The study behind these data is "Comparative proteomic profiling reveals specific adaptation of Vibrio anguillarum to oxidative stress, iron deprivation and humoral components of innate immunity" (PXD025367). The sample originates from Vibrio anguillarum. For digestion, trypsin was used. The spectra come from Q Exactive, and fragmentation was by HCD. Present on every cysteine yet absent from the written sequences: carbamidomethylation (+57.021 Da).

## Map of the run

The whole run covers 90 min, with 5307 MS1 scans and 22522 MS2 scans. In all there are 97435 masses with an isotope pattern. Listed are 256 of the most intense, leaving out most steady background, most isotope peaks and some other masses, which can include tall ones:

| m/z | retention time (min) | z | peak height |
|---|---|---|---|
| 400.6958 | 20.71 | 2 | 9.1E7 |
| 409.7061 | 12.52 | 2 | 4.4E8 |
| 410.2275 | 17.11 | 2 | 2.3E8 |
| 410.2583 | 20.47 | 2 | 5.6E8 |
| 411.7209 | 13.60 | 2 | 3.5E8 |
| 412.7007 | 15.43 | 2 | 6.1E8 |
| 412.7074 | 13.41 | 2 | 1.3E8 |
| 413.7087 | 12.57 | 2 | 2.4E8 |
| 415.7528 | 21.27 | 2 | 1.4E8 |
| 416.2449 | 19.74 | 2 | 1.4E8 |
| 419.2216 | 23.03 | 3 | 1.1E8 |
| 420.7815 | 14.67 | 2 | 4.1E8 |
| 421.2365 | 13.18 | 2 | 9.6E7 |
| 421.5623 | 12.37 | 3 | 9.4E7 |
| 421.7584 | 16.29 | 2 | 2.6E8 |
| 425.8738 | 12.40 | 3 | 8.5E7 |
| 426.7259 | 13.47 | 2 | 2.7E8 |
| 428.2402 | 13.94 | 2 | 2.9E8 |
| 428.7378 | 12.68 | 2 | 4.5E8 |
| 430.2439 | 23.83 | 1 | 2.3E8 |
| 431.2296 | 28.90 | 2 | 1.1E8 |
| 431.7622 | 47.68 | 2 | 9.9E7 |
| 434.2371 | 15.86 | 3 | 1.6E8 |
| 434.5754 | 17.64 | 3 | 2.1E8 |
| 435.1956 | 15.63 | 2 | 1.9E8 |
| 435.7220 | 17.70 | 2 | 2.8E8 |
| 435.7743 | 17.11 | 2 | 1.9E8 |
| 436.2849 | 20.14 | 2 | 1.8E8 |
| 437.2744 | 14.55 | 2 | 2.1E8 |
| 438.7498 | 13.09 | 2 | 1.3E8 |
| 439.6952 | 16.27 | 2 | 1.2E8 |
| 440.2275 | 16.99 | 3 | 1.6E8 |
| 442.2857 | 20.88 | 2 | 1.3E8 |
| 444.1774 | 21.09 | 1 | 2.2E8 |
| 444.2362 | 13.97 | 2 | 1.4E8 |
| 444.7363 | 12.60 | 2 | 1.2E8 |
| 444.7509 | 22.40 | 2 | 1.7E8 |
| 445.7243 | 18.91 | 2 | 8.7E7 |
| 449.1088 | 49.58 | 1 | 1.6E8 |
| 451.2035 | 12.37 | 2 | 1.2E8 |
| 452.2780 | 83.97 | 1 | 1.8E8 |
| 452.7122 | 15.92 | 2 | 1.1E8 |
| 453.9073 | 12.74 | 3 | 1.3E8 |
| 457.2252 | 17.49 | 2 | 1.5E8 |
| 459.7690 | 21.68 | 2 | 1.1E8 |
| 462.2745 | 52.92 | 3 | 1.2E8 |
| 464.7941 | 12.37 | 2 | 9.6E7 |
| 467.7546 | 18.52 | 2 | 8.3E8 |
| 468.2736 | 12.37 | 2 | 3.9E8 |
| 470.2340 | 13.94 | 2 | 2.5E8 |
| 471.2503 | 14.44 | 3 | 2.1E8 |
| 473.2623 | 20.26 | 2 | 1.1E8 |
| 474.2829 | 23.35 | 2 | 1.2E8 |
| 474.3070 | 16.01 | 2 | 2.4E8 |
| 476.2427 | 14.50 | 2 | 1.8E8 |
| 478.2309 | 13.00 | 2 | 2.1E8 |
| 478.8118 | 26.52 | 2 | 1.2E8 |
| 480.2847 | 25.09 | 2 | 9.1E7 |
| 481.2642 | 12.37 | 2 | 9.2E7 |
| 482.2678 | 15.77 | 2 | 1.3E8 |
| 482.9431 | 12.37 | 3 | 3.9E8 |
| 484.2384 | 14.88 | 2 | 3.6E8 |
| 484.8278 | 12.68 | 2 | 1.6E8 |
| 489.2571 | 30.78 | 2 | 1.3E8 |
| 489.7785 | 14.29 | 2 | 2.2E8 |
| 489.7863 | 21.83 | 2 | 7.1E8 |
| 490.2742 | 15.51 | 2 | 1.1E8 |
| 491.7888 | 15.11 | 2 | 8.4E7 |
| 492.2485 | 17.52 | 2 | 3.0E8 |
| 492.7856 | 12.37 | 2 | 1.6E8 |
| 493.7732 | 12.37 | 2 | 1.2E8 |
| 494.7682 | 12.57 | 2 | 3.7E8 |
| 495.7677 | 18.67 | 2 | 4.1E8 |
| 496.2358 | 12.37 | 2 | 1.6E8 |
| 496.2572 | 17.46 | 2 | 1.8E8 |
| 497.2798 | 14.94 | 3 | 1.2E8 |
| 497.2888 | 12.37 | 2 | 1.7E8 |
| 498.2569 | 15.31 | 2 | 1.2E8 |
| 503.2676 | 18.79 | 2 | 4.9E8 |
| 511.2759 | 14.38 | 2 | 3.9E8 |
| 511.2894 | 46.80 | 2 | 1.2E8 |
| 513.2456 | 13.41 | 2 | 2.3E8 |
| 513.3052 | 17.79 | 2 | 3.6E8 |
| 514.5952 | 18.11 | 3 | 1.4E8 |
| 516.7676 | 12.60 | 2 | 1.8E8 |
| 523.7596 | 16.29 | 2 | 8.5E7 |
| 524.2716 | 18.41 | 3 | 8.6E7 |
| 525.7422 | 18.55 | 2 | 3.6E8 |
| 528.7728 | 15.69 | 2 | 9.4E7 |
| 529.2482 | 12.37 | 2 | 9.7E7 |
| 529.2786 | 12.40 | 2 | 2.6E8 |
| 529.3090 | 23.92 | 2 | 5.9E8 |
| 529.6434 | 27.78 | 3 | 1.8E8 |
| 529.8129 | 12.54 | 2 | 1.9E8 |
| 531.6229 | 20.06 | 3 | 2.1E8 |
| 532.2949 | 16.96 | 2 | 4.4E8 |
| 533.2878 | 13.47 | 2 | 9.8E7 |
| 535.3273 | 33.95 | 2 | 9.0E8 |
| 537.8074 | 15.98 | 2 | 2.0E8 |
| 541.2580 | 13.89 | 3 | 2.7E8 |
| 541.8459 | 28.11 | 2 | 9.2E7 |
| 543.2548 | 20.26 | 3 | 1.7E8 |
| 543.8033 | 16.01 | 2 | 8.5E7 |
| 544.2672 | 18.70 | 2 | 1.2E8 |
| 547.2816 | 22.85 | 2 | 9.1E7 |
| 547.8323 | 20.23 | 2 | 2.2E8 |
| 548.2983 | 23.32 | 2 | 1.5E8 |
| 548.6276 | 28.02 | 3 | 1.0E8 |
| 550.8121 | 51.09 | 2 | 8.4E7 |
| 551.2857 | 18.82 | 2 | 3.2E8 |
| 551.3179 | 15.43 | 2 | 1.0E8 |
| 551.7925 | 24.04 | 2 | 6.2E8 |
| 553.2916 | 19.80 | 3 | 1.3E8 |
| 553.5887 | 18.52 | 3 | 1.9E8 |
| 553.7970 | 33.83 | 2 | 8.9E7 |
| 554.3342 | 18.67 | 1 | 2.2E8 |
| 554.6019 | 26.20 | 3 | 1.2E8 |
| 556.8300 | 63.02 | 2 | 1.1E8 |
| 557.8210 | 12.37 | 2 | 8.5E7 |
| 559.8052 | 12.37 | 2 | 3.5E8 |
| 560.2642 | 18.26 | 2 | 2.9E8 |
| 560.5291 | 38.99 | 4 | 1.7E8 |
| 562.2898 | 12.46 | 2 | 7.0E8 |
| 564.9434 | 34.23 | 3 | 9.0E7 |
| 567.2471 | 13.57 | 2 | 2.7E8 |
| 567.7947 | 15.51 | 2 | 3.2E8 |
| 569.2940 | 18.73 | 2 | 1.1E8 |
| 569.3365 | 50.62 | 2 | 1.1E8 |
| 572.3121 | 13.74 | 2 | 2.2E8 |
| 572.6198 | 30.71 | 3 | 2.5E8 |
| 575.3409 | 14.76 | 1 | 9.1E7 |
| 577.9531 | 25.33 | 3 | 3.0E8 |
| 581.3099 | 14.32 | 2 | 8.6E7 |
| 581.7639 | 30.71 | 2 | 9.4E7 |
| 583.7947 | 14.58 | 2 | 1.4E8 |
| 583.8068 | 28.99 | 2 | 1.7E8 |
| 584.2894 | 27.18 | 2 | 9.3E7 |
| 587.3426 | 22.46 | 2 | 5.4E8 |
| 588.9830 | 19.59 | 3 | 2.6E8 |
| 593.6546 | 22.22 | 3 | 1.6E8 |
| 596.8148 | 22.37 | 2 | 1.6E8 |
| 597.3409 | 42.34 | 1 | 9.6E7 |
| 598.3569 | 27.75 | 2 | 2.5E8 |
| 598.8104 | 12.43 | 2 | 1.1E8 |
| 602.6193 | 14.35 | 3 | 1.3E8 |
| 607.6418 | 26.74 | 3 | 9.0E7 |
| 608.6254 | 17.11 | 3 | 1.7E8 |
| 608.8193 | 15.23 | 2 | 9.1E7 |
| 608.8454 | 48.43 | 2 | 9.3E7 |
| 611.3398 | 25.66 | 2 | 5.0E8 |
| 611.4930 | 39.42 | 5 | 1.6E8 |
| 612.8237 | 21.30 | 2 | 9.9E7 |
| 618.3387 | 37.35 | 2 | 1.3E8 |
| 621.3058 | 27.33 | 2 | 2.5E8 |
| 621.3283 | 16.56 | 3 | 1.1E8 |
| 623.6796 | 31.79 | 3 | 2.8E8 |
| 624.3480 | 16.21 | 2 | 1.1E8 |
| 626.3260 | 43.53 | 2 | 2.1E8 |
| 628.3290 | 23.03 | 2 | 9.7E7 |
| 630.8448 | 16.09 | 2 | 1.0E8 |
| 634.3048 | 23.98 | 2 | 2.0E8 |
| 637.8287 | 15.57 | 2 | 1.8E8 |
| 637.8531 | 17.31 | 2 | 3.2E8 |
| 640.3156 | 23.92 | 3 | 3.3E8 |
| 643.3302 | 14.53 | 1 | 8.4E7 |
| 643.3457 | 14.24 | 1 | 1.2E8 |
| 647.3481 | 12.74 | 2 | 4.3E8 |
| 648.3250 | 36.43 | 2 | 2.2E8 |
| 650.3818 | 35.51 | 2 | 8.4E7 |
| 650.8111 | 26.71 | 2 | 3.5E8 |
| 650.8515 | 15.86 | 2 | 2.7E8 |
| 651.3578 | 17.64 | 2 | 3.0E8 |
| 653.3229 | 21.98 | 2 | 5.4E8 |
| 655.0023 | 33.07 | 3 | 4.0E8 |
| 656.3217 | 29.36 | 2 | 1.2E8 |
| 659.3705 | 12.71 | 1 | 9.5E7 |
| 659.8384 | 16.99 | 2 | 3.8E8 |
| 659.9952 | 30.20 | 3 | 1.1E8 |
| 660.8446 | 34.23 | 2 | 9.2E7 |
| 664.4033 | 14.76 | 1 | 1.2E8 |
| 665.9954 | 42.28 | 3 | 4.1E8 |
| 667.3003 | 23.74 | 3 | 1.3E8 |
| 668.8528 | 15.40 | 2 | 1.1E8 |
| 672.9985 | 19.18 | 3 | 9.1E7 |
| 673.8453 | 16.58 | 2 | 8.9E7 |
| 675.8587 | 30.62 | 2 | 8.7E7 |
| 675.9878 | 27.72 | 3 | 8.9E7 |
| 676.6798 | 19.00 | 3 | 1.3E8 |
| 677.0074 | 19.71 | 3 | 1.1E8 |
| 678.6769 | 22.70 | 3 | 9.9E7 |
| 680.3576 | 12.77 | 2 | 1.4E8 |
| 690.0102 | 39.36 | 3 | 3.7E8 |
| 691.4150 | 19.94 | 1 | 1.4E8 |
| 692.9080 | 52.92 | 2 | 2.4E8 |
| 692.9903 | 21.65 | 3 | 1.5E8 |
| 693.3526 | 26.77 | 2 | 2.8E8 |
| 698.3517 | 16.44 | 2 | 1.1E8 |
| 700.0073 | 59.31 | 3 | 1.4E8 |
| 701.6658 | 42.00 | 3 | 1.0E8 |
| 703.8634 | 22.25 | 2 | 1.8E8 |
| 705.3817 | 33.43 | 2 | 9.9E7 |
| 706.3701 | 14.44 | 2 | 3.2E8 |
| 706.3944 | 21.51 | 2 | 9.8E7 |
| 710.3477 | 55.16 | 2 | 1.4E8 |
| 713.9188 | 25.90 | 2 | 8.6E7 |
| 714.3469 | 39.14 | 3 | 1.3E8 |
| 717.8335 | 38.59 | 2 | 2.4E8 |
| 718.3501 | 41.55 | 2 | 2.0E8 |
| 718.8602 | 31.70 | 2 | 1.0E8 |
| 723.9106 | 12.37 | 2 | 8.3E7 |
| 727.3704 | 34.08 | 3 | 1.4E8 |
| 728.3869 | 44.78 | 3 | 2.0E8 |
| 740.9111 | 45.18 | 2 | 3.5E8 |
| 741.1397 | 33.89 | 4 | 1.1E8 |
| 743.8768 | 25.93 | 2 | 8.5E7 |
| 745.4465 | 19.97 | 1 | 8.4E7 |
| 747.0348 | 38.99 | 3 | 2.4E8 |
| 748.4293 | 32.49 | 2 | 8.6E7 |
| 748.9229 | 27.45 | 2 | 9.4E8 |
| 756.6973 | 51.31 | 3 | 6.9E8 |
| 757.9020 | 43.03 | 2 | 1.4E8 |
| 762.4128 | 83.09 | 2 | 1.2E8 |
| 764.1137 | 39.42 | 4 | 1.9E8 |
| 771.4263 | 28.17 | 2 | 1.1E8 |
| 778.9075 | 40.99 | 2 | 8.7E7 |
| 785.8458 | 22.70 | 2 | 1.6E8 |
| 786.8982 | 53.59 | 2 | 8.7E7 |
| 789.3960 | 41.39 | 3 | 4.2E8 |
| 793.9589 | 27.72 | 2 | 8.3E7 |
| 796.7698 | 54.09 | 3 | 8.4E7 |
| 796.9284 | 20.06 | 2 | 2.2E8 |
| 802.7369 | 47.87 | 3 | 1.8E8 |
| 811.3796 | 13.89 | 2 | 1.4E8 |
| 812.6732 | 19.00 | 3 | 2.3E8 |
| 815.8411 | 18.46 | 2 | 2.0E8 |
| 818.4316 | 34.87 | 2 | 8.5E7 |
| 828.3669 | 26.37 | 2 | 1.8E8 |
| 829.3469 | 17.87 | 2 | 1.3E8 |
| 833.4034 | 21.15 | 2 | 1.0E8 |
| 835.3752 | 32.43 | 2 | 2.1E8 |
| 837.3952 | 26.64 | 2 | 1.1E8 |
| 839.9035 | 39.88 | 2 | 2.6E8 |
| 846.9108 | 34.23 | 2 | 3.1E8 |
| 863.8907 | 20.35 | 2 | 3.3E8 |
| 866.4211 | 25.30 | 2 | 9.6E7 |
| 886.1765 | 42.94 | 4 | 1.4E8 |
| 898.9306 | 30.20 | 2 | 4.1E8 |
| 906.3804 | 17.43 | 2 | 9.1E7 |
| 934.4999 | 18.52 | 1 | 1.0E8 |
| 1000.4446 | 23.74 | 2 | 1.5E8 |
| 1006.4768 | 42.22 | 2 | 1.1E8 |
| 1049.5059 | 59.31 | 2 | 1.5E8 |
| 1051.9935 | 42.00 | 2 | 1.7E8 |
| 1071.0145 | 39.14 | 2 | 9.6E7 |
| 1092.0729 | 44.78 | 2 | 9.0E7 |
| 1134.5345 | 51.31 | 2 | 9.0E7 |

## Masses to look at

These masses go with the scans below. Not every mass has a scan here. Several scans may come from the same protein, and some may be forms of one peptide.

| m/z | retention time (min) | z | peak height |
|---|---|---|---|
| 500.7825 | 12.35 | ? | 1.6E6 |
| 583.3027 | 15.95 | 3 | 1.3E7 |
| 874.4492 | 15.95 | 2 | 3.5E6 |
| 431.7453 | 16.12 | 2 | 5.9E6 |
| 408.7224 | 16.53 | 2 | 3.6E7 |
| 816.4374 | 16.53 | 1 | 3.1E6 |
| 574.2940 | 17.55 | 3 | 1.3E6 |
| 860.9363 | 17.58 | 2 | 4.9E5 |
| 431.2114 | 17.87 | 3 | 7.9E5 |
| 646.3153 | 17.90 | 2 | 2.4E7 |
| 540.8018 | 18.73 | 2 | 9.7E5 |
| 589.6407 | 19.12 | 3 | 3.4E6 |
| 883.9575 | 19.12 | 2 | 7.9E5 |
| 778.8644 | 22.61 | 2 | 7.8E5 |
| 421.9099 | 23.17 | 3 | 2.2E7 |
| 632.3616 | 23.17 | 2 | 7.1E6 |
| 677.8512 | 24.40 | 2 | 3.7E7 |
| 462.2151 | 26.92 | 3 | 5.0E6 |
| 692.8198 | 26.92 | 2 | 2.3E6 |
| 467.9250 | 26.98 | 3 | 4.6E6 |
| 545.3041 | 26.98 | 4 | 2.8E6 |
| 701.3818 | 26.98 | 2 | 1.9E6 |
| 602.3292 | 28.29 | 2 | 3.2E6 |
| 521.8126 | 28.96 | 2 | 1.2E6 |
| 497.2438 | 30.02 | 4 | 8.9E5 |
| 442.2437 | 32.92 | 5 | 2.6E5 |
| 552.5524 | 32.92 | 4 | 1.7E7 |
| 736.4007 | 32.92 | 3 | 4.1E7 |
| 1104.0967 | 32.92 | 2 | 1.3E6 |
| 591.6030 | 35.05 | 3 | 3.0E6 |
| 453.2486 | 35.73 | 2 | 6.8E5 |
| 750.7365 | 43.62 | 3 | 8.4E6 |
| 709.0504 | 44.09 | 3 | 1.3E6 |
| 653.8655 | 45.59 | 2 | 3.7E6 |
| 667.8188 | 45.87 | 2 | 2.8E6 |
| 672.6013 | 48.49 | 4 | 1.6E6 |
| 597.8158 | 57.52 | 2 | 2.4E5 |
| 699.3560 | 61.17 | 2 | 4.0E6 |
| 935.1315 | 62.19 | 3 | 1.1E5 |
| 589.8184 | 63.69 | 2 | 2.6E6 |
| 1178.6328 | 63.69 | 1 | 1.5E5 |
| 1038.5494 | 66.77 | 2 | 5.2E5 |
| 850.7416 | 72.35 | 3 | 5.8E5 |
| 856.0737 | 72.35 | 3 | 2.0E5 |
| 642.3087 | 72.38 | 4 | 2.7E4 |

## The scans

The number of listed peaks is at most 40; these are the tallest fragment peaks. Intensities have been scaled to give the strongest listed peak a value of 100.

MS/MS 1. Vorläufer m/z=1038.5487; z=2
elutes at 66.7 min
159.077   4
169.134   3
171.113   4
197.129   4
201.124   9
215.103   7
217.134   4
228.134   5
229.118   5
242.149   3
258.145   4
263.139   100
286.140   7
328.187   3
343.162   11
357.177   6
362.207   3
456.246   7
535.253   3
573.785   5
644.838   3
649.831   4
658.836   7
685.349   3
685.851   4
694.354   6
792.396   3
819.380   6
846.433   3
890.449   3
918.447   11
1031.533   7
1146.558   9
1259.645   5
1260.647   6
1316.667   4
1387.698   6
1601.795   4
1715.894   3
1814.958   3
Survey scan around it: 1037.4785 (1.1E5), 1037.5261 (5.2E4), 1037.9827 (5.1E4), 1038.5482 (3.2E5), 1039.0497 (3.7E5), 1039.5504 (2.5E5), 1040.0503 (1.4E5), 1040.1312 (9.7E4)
Sequence: not identified

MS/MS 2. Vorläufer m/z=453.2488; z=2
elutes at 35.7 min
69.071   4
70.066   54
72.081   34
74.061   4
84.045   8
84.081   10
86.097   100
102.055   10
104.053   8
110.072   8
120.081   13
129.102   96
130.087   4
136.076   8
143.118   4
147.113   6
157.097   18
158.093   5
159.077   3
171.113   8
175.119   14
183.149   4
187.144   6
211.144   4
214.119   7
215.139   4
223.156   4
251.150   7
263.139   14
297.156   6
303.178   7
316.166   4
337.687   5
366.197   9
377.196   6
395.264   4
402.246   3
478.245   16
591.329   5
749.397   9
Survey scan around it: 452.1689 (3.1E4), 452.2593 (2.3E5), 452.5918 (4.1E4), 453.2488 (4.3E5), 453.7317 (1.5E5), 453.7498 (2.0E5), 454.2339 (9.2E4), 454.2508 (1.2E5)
Sequence: [Carbamyl]-IGTLTMAR, 0.85
Peaks accounted for: 74.061 imm T, 86.097 imm L/I, 104.053 imm M, 129.102 a1, 157.097 b1, 158.093 y1-NH3, 159.077 int GT, 175.119 y1, 187.144 int TL-CO, 214.119 b2, 215.139 int TL, 297.156 b3-H2O, 337.687 y6-H2O^2+, 366.197 y7-H2O^2+, 377.196 y3, 478.245 y4, 591.329 y5, 749.397 y7

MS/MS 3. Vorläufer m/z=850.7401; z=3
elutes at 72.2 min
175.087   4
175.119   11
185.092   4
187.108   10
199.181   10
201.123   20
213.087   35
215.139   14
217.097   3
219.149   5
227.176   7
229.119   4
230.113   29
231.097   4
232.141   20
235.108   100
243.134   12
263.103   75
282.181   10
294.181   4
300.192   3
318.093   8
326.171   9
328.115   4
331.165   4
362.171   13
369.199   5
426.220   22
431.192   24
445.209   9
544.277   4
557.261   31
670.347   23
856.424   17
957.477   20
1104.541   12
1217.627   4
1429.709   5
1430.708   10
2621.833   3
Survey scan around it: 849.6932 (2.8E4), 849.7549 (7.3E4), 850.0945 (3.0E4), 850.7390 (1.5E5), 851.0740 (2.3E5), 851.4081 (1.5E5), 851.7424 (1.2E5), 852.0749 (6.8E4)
Sequence: DFVSLLESDDPDLFTWIMGHGR, 0.99
Peaks accounted for: 175.119 y1, 185.092 int DP-CO, 187.108 int VS, 199.181 int LL-CO, 201.123 int SL, 213.087 int DP, 215.139 int LE-CO, 227.176 int LL, 229.119 int DL, 232.141 y2, 235.108 a2, 243.134 int LE, 263.103 b2, 282.181 int VSL-H2O, 300.192 int VSL, 318.093 int SDD, 326.171 int PDL, 328.115 int DDP, 362.171 b3, 369.199 y3, 426.220 y4, 431.192 b4-H2O, 544.277 b5-H2O, 557.261 y5, 670.347 y6, 856.424 y7, 957.477 y8, 1104.541 y9, 1217.627 y10, 1429.709 y12

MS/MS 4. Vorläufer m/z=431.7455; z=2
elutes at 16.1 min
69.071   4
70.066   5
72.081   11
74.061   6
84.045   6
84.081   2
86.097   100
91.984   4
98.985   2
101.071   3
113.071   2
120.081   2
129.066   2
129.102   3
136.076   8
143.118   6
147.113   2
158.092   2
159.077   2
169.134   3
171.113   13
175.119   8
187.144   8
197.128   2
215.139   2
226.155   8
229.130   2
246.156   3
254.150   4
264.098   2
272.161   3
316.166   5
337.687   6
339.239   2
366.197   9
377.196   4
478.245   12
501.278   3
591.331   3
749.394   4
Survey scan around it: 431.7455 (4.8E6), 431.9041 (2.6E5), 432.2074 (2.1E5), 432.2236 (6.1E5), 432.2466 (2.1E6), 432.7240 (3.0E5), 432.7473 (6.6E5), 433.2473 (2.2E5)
Relative to scan 2, this peptide measures about 43.01 Da lighter. Shared peaks include that scan's y1, y3, y4, y5 and y7. Shifted by that mass: that scan's b2 to 171.113.
Sequence: IGTLTMAR, 0.99
Peaks accounted for: 74.061 imm T, 86.097 imm L/I, 143.118 a2, 158.092 y1-NH3, 159.077 int GT, 171.113 b2, 175.119 y1, 187.144 int TL-CO, 197.128 int TL-H2O, 215.139 int TL, 229.130 y2-NH3, 246.156 y2, 254.150 b3-H2O, 272.161 b3, 337.687 y6-H2O^2+, 366.197 y7-H2O^2+, 377.196 y3, 478.245 y4, 591.331 y5, 749.394 y7

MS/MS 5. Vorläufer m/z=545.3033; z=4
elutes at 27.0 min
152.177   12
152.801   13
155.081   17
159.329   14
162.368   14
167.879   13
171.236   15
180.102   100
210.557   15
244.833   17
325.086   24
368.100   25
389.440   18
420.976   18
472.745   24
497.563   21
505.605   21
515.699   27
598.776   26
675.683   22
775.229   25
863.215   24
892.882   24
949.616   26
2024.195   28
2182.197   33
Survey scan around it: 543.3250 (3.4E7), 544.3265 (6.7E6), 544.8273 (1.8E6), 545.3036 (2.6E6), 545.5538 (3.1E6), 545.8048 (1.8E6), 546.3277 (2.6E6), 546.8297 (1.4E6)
Sequence: unidentified

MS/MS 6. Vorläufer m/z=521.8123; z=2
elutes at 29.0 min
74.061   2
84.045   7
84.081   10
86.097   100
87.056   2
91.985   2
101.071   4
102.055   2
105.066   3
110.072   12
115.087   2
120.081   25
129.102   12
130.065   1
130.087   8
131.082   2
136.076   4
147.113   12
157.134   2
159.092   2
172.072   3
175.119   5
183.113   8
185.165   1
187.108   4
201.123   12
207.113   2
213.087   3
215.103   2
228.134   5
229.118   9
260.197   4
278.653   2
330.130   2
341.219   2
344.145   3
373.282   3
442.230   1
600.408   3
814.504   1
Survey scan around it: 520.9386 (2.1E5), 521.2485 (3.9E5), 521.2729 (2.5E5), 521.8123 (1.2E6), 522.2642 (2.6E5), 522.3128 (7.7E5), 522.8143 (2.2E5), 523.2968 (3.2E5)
Sequence: LDDVVQLIK, 0.99
Peaks accounted for: 84.045 imm Q-NH3, 84.081 imm K-NH3, 86.097 imm L/I, 101.071 imm Q, 129.102 y1-H2O, 130.087 y1-NH3, 147.113 y1, 187.108 int DV-CO, 201.123 a2, 215.103 int DV, 228.134 int VQ, 229.118 b2, 260.197 y2, 330.130 int DDV, 341.219 int VQL, 344.145 b3, 373.282 y3, 442.230 int DVVQ, 600.408 y5, 814.504 y7

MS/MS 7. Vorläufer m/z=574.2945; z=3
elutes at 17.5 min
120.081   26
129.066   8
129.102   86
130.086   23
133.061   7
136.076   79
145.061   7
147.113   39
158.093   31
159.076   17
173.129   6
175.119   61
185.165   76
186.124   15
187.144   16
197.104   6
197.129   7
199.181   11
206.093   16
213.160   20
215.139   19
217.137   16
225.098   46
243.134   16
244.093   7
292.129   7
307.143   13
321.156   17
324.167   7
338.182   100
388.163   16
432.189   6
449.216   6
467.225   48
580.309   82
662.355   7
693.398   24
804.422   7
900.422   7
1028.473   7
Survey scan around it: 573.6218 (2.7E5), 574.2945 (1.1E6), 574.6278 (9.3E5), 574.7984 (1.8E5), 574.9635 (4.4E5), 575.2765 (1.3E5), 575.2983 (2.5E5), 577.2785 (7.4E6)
Sequence: LVSHYQGDQIIEYR, 0.99
Peaks accounted for: 136.076 imm Y, 158.093 y1-NH3, 175.119 y1, 185.165 a2, 197.104 int SH-CO, 213.160 b2, 215.139 int IE-CO, 225.098 int SH, 243.134 int IE, 244.093 int DQ, 292.129 int YQ, 321.156 y2-NH3, 324.167 int VSH, 338.182 y2, 388.163 int SHY, 449.216 y3-H2O, 467.225 y3, 580.309 y4, 693.398 y5, 804.422 y6-NH3, 900.422 b8, 1028.473 b9

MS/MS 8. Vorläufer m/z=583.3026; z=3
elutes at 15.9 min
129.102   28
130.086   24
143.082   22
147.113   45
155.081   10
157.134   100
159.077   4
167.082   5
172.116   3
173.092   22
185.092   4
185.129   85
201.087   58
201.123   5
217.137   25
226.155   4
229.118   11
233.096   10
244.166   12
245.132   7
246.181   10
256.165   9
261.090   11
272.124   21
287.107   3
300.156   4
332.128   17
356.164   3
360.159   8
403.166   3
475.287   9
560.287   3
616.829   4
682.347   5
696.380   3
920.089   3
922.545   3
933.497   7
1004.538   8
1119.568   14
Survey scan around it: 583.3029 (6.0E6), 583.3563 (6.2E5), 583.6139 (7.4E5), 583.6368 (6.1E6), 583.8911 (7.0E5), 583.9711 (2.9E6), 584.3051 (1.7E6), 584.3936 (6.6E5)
Sequence: LAAEMLDASENKGTAVK, 0.99
Peaks accounted for: 129.102 y1-H2O, 130.086 y1-NH3, 143.082 int AA, 147.113 y1, 155.081 int TA-H2O, 157.134 a2, 159.077 int AS, 173.092 int TA, 185.129 b2, 201.087 int AE, 201.123 y4-NH3^2+, 217.137 int ML-CO, 229.118 int LD, 233.096 int EM-CO, 245.132 int ML, 246.181 y2, 256.165 b3, 261.090 int EM, 272.124 int AAE, 300.156 int LDA, 332.128 int AEM, 360.159 int MLD, 403.166 int AAEM, 475.287 y5, 560.287 y11^2+, 616.829 y12^2+, 682.347 y13^2+, 933.497 y9, 1004.538 y10, 1119.568 y11

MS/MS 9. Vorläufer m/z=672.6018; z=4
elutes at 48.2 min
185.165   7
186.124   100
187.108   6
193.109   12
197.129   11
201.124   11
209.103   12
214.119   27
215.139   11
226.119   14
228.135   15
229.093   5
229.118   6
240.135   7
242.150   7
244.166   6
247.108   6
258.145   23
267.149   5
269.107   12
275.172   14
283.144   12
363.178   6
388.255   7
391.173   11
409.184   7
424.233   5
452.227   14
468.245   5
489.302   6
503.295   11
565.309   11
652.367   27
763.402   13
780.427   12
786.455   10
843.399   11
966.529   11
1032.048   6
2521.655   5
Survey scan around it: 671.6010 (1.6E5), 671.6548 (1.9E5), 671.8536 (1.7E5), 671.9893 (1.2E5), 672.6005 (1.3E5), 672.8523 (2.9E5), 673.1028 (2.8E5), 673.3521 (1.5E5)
Sequence: SLNHIYDLFDKELGYVQYTIQK, 0.90
Peaks accounted for: 201.124 b2, 258.145 y2-NH3, 275.172 y2, 388.255 y3, 424.233 a4, 452.227 b4, 489.302 y4, 565.309 b5, 652.367 y5, 763.402 y6-NH3, 780.427 y6, 843.399 b7

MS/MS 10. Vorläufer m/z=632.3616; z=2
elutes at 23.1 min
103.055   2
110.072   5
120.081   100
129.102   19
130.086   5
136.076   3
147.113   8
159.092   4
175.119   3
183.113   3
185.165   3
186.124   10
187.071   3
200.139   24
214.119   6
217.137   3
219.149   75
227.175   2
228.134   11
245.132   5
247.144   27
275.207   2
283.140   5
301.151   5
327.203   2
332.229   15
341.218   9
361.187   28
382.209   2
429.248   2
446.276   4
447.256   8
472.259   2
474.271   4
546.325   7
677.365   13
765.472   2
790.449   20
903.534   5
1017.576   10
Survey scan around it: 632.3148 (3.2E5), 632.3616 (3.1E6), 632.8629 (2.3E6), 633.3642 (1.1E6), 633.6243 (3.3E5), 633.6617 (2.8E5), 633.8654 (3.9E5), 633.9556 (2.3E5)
Sequence: FVNILMVDGKK, 0.99
Peaks accounted for: 120.081 imm F, 129.102 y1-H2O, 130.086 y1-NH3, 147.113 y1, 186.124 int GK, 200.139 int NI-CO, 214.119 int VN, 217.137 int LM-CO, 219.149 a2, 227.175 int IL, 228.134 int NI, 245.132 int LM, 247.144 b2, 275.207 y2, 301.151 int DGK, 327.203 int VNI, 332.229 y3, 341.218 int NIL, 361.187 b3, 429.248 y4-H2O, 446.276 a4, 447.256 y4, 472.259 int NILM, 474.271 b4, 546.325 y5, 677.365 y6, 790.449 y7, 903.534 y8, 1017.576 y9

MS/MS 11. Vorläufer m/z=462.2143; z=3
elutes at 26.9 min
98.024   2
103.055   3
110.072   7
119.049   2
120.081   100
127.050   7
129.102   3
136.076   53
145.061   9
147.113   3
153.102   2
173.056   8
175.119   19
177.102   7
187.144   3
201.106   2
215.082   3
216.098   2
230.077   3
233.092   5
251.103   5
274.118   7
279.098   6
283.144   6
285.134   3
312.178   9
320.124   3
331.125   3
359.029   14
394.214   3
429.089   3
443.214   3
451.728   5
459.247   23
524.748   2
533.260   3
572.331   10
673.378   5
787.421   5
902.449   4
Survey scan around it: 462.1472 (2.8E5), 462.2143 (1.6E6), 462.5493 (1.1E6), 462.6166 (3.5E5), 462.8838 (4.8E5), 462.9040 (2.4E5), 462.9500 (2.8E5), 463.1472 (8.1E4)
Sequence: DGFYDNTLFHR, 0.99
Peaks accounted for: 110.072 imm H, 120.081 imm F, 136.076 imm Y, 145.061 a2, 173.056 b2, 175.119 y1, 216.098 int NT, 230.077 int DN, 251.103 int YD-CO, 279.098 int YD, 285.134 int FH, 312.178 y2, 320.124 b3, 331.125 int DNT, 394.214 y6^2+, 443.214 y7-NH3^2+, 451.728 y7^2+, 459.247 y3, 524.748 y8-NH3^2+, 533.260 y8^2+, 572.331 y4, 673.378 y5, 787.421 y6, 902.449 y7

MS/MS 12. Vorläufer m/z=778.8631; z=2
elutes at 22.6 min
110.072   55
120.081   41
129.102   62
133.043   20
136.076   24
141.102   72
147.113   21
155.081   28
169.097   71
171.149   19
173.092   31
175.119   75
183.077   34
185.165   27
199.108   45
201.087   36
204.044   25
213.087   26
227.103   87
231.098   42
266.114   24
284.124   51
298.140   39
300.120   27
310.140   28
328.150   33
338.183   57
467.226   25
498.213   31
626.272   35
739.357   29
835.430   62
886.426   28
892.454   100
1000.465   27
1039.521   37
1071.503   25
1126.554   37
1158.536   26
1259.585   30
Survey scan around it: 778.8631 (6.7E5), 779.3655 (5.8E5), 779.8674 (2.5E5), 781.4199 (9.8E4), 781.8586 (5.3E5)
Sequence: APETSANFLQYCR, 0.99
Peaks accounted for: 120.081 imm F, 133.043 imm C(cam), 136.076 imm Y, 141.102 a2, 169.097 b2, 175.119 y1, 298.140 b3, 310.140 int PET-H2O, 328.150 int PET, 498.213 y3, 626.272 y4, 739.357 y5, 886.426 y6, 1000.465 y7, 1071.503 y8, 1158.536 y9, 1259.585 y10

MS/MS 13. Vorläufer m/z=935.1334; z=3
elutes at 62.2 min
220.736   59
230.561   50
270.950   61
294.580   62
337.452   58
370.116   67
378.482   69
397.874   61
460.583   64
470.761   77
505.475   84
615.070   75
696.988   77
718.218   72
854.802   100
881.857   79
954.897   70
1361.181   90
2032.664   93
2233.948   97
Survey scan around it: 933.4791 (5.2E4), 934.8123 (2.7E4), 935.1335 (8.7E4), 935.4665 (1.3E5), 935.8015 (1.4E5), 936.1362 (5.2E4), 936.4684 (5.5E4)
Sequence: no peptide assigned

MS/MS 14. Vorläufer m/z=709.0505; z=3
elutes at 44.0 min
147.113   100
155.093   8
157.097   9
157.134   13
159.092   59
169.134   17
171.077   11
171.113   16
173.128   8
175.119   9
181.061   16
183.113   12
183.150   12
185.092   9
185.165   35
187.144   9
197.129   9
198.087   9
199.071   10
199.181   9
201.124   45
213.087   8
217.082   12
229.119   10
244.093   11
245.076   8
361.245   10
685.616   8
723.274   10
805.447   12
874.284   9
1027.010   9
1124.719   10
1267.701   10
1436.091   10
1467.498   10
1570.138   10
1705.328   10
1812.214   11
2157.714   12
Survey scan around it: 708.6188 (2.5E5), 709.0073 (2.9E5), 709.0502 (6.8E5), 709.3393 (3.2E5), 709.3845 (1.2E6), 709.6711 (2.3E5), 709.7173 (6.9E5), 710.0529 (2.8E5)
Sequence: none found

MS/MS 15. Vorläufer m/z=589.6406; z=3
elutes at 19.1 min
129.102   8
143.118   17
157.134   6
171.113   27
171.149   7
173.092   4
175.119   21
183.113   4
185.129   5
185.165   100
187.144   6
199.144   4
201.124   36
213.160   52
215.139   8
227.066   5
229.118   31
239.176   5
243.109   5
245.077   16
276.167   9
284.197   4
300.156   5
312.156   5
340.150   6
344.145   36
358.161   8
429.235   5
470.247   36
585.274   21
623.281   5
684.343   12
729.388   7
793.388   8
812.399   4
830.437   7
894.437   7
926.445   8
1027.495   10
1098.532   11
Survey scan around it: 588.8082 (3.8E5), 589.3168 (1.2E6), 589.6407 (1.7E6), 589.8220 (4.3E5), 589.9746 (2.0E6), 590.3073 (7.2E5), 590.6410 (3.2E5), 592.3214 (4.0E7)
Sequence: LVVEDIATNQVDGHTR, 0.99
Peaks accounted for: 157.134 int IA-CO, 171.149 int VV-CO, 173.092 int AT, 175.119 y1, 185.129 int IA, 185.165 a2, 199.144 int VV, 201.124 int VE-CO, 213.160 b2, 227.066 int ED-H2O, 229.118 int VE, 243.109 int NQ, 245.077 int ED, 276.167 y2, 300.156 int DIA, 340.150 int EDI-H2O, 344.145 int VED, 358.161 int EDI, 470.247 y4, 585.274 y5, 684.343 y6, 812.399 y7, 926.445 y8, 1027.495 y9, 1098.532 y10

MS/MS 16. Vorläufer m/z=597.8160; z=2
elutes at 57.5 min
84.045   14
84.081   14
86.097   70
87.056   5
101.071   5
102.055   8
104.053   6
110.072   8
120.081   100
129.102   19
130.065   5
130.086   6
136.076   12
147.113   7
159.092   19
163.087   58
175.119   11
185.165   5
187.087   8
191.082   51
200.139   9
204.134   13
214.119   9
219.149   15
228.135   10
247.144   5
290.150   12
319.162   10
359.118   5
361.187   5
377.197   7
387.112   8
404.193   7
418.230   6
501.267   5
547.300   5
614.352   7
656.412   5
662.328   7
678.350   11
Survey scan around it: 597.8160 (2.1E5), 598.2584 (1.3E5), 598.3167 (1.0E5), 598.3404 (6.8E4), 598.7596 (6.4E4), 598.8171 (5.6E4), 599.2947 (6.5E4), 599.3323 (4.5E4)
Sequence: [Carbamyl]-FVNILM[Oxidation]VDGK, 0.90
Peaks accounted for: 84.081 imm K-NH3, 86.097 imm L/I, 87.056 imm N, 104.053 imm M, 120.081 imm F, 129.102 y1-H2O, 130.086 y1-NH3, 147.113 y1, 163.087 a1, 191.082 b1, 200.139 int NI-CO, 204.134 y2, 214.119 int VN, 228.135 int NI, 290.150 b2, 319.162 y3, 404.193 b3, 418.230 y4, 501.267 y5-CH4SO, 614.352 y6-CH4SO, 678.350 y6

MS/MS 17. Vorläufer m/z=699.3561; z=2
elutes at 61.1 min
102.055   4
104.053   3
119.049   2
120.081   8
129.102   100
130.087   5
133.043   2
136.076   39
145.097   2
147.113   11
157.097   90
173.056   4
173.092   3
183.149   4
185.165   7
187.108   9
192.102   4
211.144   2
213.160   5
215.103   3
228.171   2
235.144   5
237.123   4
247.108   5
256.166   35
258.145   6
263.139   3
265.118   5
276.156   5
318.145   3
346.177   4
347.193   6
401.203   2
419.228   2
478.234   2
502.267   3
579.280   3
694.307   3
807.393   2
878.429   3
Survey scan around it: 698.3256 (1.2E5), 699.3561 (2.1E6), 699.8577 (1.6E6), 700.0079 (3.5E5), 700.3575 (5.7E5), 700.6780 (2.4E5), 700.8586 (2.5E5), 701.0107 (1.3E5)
Sequence: [Carbamyl]-IVYTALDTMAEK, 0.90
Peaks accounted for: 102.055 imm E, 104.053 imm M, 129.102 a1, 130.087 y1-NH3, 136.076 imm Y, 145.097 int TA-CO, 147.113 y1, 157.097 b1, 173.092 int TA, 228.171 a2, 235.144 int VY-CO, 237.123 int YT-CO, 247.108 int YT-H2O, 256.166 b2, 258.145 y2-H2O, 263.139 int VY, 265.118 int YT, 276.156 y2, 347.193 y3, 401.203 int TALD, 419.228 b3, 478.234 y4, 502.267 b4-H2O, 579.280 y5, 694.307 y6, 807.393 y7, 878.429 y8

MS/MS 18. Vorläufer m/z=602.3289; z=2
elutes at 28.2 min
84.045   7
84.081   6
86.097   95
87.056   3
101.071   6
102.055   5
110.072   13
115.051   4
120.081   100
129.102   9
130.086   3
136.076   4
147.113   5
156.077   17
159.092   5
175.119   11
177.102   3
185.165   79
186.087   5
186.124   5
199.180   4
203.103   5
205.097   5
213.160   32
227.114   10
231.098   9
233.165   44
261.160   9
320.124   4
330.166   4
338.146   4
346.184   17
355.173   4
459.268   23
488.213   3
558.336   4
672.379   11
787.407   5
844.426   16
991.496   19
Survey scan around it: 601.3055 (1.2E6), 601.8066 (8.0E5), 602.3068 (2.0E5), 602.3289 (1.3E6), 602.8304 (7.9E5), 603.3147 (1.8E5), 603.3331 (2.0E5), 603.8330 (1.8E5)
Sequence: VLFGDNVLGNR, 0.99
Peaks accounted for: 86.097 imm L/I, 87.056 imm N, 120.081 imm F, 175.119 y1, 177.102 int FG-CO, 185.165 a2, 205.097 int FG, 213.160 b2, 233.165 int LF-CO, 261.160 int LF, 320.124 int FGD, 346.184 y3, 459.268 y4, 558.336 y5, 672.379 y6, 787.407 y7, 844.426 y8, 991.496 y9

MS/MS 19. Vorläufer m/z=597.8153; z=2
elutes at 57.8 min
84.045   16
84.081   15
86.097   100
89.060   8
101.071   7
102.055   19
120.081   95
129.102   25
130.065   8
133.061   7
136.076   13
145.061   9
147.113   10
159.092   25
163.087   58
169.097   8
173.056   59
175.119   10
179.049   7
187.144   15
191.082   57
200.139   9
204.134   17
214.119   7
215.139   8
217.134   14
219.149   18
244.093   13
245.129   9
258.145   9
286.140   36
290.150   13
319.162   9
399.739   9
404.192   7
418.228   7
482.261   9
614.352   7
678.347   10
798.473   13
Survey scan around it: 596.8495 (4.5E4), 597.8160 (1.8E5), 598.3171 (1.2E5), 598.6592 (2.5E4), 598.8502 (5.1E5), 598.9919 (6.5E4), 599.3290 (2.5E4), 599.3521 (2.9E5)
Same precursor as scan 16 and at about the same time. Recurring here: scan 16's b1, b2, b3, y1, y2, y3, y4 and y6.
Sequence: [Carbamyl]-FVNILM[Oxidation]VDGK, 0.90
Peaks accounted for: 84.081 imm K-NH3, 86.097 imm L/I, 120.081 imm F, 129.102 y1-H2O, 145.061 int DG-CO, 147.113 y1, 163.087 a1, 173.056 int DG, 191.082 b1, 204.134 y2, 214.119 int VN, 290.150 b2, 319.162 y3, 404.192 b3, 418.228 y4, 614.352 y6-CH4SO, 678.347 y6

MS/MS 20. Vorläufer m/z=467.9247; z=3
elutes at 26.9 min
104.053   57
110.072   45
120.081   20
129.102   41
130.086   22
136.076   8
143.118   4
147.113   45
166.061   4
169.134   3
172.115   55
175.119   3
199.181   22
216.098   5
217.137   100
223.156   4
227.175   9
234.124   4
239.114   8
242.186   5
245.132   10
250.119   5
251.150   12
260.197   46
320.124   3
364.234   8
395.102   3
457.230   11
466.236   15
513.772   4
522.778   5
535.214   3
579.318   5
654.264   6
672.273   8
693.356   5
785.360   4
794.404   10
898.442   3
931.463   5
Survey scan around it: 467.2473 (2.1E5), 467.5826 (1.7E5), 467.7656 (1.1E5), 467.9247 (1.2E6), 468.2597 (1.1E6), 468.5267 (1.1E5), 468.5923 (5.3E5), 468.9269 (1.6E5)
Sequence: MIILHTNFGDIK, 0.99
Peaks accounted for: 104.053 imm M, 110.072 imm H, 120.081 imm F, 129.102 y1-H2O, 130.086 y1-NH3, 147.113 y1, 199.181 int II-CO, 216.098 int TN, 217.137 a2, 223.156 int LH-CO, 227.175 int II, 239.114 int HT, 242.186 y2-H2O, 245.132 b2, 251.150 int LH, 260.197 y2, 320.124 int FGD, 364.234 int ILH, 457.230 y8-H2O^2+, 466.236 y8^2+, 513.772 y9-H2O^2+, 522.778 y9^2+, 579.318 y5, 693.356 y6, 794.404 y7, 931.463 y8

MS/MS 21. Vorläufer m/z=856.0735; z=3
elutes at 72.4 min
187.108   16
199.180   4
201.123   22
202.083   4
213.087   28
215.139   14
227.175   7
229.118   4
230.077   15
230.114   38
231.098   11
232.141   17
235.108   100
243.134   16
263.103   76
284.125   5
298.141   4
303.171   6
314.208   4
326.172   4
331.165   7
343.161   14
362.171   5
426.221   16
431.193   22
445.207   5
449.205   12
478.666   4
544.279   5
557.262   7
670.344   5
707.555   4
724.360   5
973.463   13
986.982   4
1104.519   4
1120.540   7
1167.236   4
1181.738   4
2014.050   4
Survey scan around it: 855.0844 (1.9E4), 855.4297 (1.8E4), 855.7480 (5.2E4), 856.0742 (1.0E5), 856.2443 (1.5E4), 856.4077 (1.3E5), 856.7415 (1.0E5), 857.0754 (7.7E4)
Relative to scan 3, the neutral mass is about 16.00 Da heavier. Shared peaks include scan 3's b2, b3, y2, y4, y5 and y6. Moved by the same mass: that scan's y8 to 973.463, y9 to 1120.540.
Sequence: DFVSLLESDDPDLFTW[Oxidation]IMGHGR, 0.85
Peaks accounted for: 187.108 int VS, 199.180 int LL-CO, 201.123 int SL, 213.087 int DP, 215.139 int LE-CO, 227.175 int LL, 229.118 int DL, 232.141 y2, 235.108 a2, 243.134 int LE, 263.103 b2, 314.208 int SLL, 326.172 int PDL, 362.171 b3, 426.221 y4, 431.193 b4-H2O, 449.205 b4, 544.279 b5-H2O, 557.262 y5, 670.344 y6, 973.463 y8, 1120.540 y9

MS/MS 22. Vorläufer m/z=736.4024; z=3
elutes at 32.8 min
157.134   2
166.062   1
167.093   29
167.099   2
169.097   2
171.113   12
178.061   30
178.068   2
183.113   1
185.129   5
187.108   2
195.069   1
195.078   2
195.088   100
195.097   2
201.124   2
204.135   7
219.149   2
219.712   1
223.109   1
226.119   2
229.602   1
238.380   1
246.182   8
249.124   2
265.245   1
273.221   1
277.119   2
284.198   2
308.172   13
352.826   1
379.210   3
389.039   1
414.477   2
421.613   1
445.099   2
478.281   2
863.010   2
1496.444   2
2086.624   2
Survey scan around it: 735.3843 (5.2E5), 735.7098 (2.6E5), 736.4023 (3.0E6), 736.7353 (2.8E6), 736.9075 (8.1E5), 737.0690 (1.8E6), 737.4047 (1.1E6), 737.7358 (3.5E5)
Sequence: GHLAVFEEALENVRPAVEVK, 0.90
Peaks accounted for: 157.134 int LA-CO, 167.093 a2, 169.097 int PA, 171.113 int AV, 185.129 int LA, 195.088 b2, 246.182 y2, 249.124 int FE-CO, 277.119 int FE, 284.198 int LAV, 308.172 b3, 379.210 b4, 478.281 b5

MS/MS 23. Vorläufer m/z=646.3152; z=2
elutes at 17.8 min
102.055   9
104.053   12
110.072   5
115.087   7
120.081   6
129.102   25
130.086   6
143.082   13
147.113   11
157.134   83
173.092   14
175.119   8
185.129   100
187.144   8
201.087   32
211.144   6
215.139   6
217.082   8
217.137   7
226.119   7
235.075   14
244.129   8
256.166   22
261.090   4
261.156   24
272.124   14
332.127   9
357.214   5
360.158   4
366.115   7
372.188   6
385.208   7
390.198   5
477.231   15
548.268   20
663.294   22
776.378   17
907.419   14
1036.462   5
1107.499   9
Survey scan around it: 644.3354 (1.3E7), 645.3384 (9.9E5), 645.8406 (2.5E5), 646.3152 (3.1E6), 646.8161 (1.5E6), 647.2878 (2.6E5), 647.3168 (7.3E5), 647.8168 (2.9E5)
Compared with scan 8, this peptide measures about 456.27 Da lighter. Shared peaks include that scan's b2, b3 and y1. Shifted by that mass: that scan's y9 to 477.231 (y4 here), y10 to 548.268 (y5 here), y11 to 663.294 (y6 here).
Sequence: LAAEMLDASENK, 0.99
Peaks accounted for: 102.055 imm E, 104.053 imm M, 115.087 int AA-CO, 129.102 y1-H2O, 130.086 y1-NH3, 143.082 int AA, 147.113 y1, 157.134 a2, 173.092 int AE-CO, 185.129 b2, 201.087 int AE, 217.082 int SE, 244.129 y2-NH3, 256.166 b3, 261.090 int EM, 261.156 y2, 272.124 int AAE, 332.127 int AEM, 357.214 a4, 360.158 int MLD, 372.188 y3-H2O, 385.208 b4, 390.198 y3, 477.231 y4, 548.268 y5, 663.294 y6, 776.378 y7, 907.419 y8, 1036.462 y9, 1107.499 y10

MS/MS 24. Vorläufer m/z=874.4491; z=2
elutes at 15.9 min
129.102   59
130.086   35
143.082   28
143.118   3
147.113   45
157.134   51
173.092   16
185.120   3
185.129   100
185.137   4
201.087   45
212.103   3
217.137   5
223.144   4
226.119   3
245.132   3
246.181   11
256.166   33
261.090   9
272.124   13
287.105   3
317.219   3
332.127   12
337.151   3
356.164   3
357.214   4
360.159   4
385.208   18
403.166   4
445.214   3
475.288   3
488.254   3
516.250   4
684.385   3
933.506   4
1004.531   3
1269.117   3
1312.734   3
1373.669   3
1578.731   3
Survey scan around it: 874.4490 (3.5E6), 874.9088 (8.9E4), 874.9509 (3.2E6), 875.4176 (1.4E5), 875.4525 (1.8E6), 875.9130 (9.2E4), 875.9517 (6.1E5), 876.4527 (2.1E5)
Same neutral mass as scan 8, at another charge and at about the same time. Shared peaks include scan 8's b2, b3, y1, y2, y5, y9 and y10.
Sequence: LAAEMLDASENKGTAVK, 0.99
Peaks accounted for: 129.102 y1-H2O, 130.086 y1-NH3, 143.082 int AA, 147.113 y1, 157.134 a2, 173.092 int TA, 185.129 b2, 201.087 int AE, 217.137 int ML-CO, 245.132 int ML, 246.181 y2, 256.166 b3, 261.090 int EM, 272.124 int AAE, 317.219 y3, 332.127 int AEM, 357.214 a4, 360.159 int MLD, 385.208 b4, 403.166 int AAEM, 445.214 int AEML, 475.288 y5, 488.254 a5, 516.250 b5, 933.506 y9, 1004.531 y10

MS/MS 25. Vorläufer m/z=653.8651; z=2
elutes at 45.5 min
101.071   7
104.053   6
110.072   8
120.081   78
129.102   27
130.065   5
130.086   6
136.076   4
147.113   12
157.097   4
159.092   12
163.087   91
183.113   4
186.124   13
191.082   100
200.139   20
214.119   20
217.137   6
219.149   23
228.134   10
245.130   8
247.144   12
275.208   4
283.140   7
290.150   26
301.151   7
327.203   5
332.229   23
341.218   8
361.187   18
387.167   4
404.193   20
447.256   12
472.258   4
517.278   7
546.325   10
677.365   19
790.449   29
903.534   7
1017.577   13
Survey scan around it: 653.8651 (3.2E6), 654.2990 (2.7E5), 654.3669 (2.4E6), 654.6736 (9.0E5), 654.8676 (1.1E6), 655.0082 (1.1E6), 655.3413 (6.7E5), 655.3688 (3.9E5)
Against scan 10, the neutral mass is about 43.01 Da heavier. Recurring here: scan 10's y2, y3, y4, y5, y6, y7, y8 and y9. Shifted by that mass: scan 10's b2 to 290.150, b3 to 404.193, b4 to 517.278.
Sequence: [Carbamyl]-FVNILMVDGKK, 0.90
Peaks accounted for: 104.053 imm M, 120.081 imm F, 129.102 y1-H2O, 130.086 y1-NH3, 147.113 y1, 163.087 a1, 186.124 int GK, 191.082 b1, 200.139 int NI-CO, 214.119 int VN, 217.137 int LM-CO, 228.134 int NI, 245.130 int LM, 275.208 y2, 290.150 b2, 301.151 int DGK, 327.203 int VNI, 332.229 y3, 341.218 int NIL, 387.167 b3-NH3, 404.193 b3, 447.256 y4, 472.258 int NILM, 517.278 b4, 546.325 y5, 677.365 y6, 790.449 y7, 903.534 y8, 1017.577 y9

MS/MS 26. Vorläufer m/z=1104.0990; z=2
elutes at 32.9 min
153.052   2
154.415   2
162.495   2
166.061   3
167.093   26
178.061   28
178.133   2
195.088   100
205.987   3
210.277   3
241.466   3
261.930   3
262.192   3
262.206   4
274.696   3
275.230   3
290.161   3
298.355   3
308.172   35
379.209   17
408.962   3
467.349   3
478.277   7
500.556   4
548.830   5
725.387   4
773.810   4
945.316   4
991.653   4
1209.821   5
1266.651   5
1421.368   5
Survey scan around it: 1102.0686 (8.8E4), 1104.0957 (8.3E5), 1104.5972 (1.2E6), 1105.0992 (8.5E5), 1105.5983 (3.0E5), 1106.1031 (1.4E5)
Same neutral mass as scan 22, at another charge and at about the same time. Recurring here: scan 22's b2, b3, b4 and b5.
Sequence: GHLAVFEEALENVRPAVEVK, 0.60
Peaks accounted for: 167.093 a2, 195.088 b2, 290.161 b3-H2O, 308.172 b3, 379.209 b4, 478.277 b5

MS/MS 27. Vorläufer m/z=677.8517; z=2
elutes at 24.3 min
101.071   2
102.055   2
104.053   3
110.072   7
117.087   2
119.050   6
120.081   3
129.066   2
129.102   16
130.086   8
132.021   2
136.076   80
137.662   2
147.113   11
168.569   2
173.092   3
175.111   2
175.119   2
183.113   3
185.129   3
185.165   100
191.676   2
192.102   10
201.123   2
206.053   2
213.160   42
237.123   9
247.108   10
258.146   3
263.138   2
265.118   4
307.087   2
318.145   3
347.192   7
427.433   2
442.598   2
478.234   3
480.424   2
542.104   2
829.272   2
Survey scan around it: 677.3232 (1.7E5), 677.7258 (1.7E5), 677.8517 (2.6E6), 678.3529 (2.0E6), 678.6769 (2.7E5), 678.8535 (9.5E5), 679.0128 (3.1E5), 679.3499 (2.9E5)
Sequence: IVYTALDTMAEK, 0.45
Peaks accounted for: 102.055 imm E, 104.053 imm M, 129.102 y1-H2O, 130.086 y1-NH3, 136.076 imm Y, 147.113 y1, 173.092 int TA, 185.129 int AL, 185.165 a2, 213.160 b2, 237.123 int YT-CO, 247.108 int YT-H2O, 258.146 y2-H2O, 263.138 int VY, 265.118 int YT, 347.192 y3, 478.234 y4

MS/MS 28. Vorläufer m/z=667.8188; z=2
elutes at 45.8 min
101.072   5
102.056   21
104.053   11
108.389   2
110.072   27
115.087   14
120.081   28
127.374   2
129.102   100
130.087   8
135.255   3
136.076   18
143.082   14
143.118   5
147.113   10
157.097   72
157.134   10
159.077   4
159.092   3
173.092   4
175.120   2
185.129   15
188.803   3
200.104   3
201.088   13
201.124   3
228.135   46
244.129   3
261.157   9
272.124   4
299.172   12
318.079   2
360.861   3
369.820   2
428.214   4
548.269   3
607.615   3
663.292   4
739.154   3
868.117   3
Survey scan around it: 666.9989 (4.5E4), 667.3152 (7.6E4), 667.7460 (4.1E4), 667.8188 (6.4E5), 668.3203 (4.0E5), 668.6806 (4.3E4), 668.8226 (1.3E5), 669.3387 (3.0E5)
Relative to scan 23, this peptide measures about 43.01 Da heavier. Shared peaks include scan 23's y1, y2, y5 and y6. Moved by the same mass: scan 23's b2 to 228.135, b3 to 299.172, b4 to 428.214.
Sequence: [Carbamyl]-LAAEMLDASENK, 0.90
Peaks accounted for: 102.056 imm E, 104.053 imm M, 115.087 int AA-CO, 129.102 a1, 130.087 y1-NH3, 143.082 int AA, 147.113 y1, 157.097 b1, 159.077 int AS, 173.092 int AE-CO, 201.088 int AE, 228.135 b2, 244.129 y2-NH3, 261.157 y2, 272.124 int AAE, 299.172 b3, 428.214 b4, 548.269 y5, 663.292 y6

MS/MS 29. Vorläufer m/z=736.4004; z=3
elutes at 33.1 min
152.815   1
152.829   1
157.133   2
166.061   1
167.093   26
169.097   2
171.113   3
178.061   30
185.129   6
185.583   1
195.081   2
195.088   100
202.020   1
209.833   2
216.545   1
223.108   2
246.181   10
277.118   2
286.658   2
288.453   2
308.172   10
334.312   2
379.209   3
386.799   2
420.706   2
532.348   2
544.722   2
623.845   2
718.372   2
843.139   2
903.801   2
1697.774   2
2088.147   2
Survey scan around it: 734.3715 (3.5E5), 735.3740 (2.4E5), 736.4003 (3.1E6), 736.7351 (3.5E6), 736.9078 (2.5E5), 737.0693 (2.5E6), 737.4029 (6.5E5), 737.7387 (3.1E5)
Same precursor as scan 22 and at about the same time. Recurring here: that scan's b2, b3, b4 and y2.
Sequence: GHLAVFEEALENVRPAVEVK, 0.60
Peaks accounted for: 157.133 int LA-CO, 167.093 a2, 169.097 int PA, 171.113 int AV, 185.129 int LA, 195.088 b2, 246.181 y2, 277.118 int FE, 308.172 b3, 379.209 b4

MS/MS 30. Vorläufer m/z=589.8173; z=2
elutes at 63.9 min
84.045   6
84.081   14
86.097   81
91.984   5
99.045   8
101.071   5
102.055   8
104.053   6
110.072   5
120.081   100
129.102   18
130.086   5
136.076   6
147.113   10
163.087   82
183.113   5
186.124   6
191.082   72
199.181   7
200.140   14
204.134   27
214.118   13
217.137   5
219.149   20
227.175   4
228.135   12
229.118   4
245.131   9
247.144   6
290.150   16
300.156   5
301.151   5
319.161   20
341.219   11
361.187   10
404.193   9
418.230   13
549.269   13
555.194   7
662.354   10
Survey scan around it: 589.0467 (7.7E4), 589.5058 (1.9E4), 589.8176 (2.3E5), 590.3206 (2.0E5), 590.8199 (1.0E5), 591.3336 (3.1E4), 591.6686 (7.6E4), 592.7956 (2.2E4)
Compared with scan 19, the neutral mass is about 16.00 Da lighter. Shared peaks include scan 19's b1, b2, b3, y1, y2, y3 and y4. Shifted by that mass: that scan's y6 to 662.354.
Sequence: [Carbamyl]-FVNILMVDGK, 0.90
Peaks accounted for: 84.081 imm K-NH3, 86.097 imm L/I, 104.053 imm M, 120.081 imm F, 129.102 y1-H2O, 130.086 y1-NH3, 147.113 y1, 163.087 a1, 186.124 y2-H2O, 191.082 b1, 199.181 int IL-CO, 200.140 int NI-CO, 204.134 y2, 214.118 int VN, 217.137 int LM-CO, 227.175 int IL, 228.135 int NI, 245.131 int LM, 290.150 b2, 301.151 y3-H2O, 319.161 y3, 341.219 int NIL, 404.193 b3, 418.230 y4, 549.269 y5, 662.354 y6

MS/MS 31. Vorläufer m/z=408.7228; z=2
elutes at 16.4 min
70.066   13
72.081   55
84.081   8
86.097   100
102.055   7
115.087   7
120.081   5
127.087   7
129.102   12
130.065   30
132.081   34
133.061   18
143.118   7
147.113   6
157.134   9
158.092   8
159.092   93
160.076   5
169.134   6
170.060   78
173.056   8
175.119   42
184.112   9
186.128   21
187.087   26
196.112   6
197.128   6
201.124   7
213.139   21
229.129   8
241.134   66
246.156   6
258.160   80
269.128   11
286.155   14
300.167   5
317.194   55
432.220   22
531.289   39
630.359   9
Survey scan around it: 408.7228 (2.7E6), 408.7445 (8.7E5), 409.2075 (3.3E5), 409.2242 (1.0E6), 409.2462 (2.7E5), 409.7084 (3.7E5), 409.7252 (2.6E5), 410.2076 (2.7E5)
Sequence: WVVDAAR, 0.99
Peaks accounted for: 72.081 imm V, 158.092 y1-NH3, 159.092 imm W, 175.119 y1, 229.129 y2-NH3, 246.156 y2, 258.160 a2, 286.155 b2, 300.167 y3-NH3, 317.194 y3, 432.220 y4, 531.289 y5, 630.359 y6

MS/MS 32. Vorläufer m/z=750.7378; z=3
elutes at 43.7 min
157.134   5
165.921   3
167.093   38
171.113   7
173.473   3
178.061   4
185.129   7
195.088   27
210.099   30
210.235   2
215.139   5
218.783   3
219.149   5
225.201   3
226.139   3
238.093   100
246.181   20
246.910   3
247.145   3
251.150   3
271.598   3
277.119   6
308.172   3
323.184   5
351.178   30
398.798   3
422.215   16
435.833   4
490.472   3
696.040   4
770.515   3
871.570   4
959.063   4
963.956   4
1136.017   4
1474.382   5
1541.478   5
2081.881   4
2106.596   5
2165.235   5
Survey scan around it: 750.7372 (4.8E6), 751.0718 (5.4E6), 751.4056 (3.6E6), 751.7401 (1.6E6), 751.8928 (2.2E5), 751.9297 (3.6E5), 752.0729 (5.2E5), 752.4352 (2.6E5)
Sequence: [Carbamyl]-GHLAVFEEALENVRPAVEVK, 0.35
Peaks accounted for: 157.134 int LA-CO, 171.113 int AV, 185.129 int LA, 210.099 a2, 219.149 int VF-CO, 238.093 b2, 246.181 y2, 247.145 int VF, 251.150 int HL, 277.119 int FE, 323.184 a3, 351.178 b3, 422.215 b4

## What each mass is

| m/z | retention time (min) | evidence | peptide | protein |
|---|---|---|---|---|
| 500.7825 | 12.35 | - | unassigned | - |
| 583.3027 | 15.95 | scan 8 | LAAEMLDASENKGTAVK | rpsG |
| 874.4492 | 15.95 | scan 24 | LAAEMLDASENKGTAVK | rpsG |
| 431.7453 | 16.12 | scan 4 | IGTLTMAR | Peptidyl-prolyl cis-trans isomerase (A0AAW4AU00) |
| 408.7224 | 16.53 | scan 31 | WVVDAAR | rpsG |
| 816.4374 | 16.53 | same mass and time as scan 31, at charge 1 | WVVDAAR | rpsG |
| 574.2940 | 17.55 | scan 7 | LVSHYQGDQIIEYR | DUF1425 domain-containing protein (A0A289GB66) |
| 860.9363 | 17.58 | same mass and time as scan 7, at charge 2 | LVSHYQGDQIIEYR | DUF1425 domain-containing protein (A0A289GB66) |
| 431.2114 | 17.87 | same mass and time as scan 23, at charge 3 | LAAEMLDASENK | rpsG |
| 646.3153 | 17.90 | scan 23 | LAAEMLDASENK | rpsG |
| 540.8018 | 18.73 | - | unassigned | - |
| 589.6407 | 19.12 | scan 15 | LVVEDIATNQVDGHTR | DUF1425 domain-containing protein (A0A289GB66) |
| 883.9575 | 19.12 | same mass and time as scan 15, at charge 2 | LVVEDIATNQVDGHTR | DUF1425 domain-containing protein (A0A289GB66) |
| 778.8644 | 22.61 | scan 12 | APETSANFLQYCR | Peptidyl-prolyl cis-trans isomerase (A0AAW4AU00) |
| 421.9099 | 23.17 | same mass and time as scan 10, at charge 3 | FVNILMVDGKK | rpsG |
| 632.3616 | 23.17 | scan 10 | FVNILMVDGKK | rpsG |
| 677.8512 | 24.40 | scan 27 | IVYTALDTMAEK (only a guess) | rpsG, if the peptide is right |
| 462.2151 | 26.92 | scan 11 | DGFYDNTLFHR | Peptidyl-prolyl cis-trans isomerase (A0AAW4AU00) |
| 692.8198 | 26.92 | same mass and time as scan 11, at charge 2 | DGFYDNTLFHR | Peptidyl-prolyl cis-trans isomerase (A0AAW4AU00) |
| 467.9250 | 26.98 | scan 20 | MIILHTNFGDIK | Peptidyl-prolyl cis-trans isomerase (A0AAW4AU00) |
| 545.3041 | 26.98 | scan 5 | unassigned | - |
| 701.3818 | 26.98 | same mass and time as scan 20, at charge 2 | MIILHTNFGDIK | Peptidyl-prolyl cis-trans isomerase (A0AAW4AU00) |
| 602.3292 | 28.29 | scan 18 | VLFGDNVLGNR | DUF1425 domain-containing protein (A0A289GB66) |
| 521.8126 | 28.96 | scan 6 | LDDVVQLIK | Carboxy terminal-processing peptidase (A0AAW4B139) |
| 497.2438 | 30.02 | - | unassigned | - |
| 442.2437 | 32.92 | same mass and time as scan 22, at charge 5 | GHLAVFEEALENVRPAVEVK | rpsG |
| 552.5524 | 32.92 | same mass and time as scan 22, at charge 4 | GHLAVFEEALENVRPAVEVK | rpsG |
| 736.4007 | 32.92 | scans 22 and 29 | GHLAVFEEALENVRPAVEVK | rpsG |
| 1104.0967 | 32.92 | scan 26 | GHLAVFEEALENVRPAVEVK (uncertain) | rpsG, if the peptide is right |
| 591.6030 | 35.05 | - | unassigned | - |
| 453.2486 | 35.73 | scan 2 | [Carbamyl]-IGTLTMAR | Peptidyl-prolyl cis-trans isomerase (A0AAW4AU00) |
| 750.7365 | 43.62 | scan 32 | [Carbamyl]-GHLAVFEEALENVRPAVEVK (only a guess) | rpsG, if the peptide is right |
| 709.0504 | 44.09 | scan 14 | unassigned | - |
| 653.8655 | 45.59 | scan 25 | [Carbamyl]-FVNILMVDGKK | rpsG |
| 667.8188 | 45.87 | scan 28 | [Carbamyl]-LAAEMLDASENK | rpsG |
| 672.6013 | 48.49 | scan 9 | SLNHIYDLFDKELGYVQYTIQK | Carboxy terminal-processing peptidase (A0AAW4B139) |
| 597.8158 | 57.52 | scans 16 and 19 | [Carbamyl]-FVNILM[Oxidation]VDGK | rpsG |
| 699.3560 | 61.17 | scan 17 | [Carbamyl]-IVYTALDTMAEK | rpsG |
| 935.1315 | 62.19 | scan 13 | unassigned | - |
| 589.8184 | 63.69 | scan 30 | [Carbamyl]-FVNILMVDGK | rpsG |
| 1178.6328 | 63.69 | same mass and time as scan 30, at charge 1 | [Carbamyl]-FVNILMVDGK | rpsG |
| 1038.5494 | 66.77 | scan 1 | unassigned | - |
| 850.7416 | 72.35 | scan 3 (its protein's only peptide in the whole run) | DFVSLLESDDPDLFTWIMGHGR | FAD assembly factor SdhE (A0A191W686) (rests on one peptide) |
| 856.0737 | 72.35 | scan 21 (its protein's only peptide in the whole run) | DFVSLLESDDPDLFTW[Oxidation]IMGHGR | FAD assembly factor SdhE (A0A191W686) (rests on one peptide) |
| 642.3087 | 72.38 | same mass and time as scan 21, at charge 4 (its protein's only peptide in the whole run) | DFVSLLESDDPDLFTW[Oxidation]IMGHGR | FAD assembly factor SdhE (A0A191W686) (rests on one peptide) |

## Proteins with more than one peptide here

- Scans 2, 4, 11, 12 and 20: 4 peptides of Peptidyl-prolyl cis-trans isomerase (EAY07_03145, A0AAW4AU00). These scans cover residues 1-12, 20-43 and 80-87 of its 164 residues.
- Scans 6 and 9: 2 peptides of Carboxy terminal-processing peptidase (EAY07_11190, A0AAW4B139). These scans cover residues 301-309 and 486-507 of its 664 residues.
- Scans 7, 15 and 18: 3 peptides of DUF1425 domain-containing protein (DYL72_01825, A0A289GB66). These scans cover residues 33-59 and 64-77 of its 129 residues.
- Scans 8, 10, 16, 17, 19, 22, 23, 24, 25, 28, 30 and 31: 7 peptides of Small ribosomal subunit protein uS7 (rpsG, A0A191W129). These scans cover residues 26-36, 42-53, 57-76, 103-109 and 120-136 of its 156 residues. Scans 26, 27, 29 and 32 may belong here too.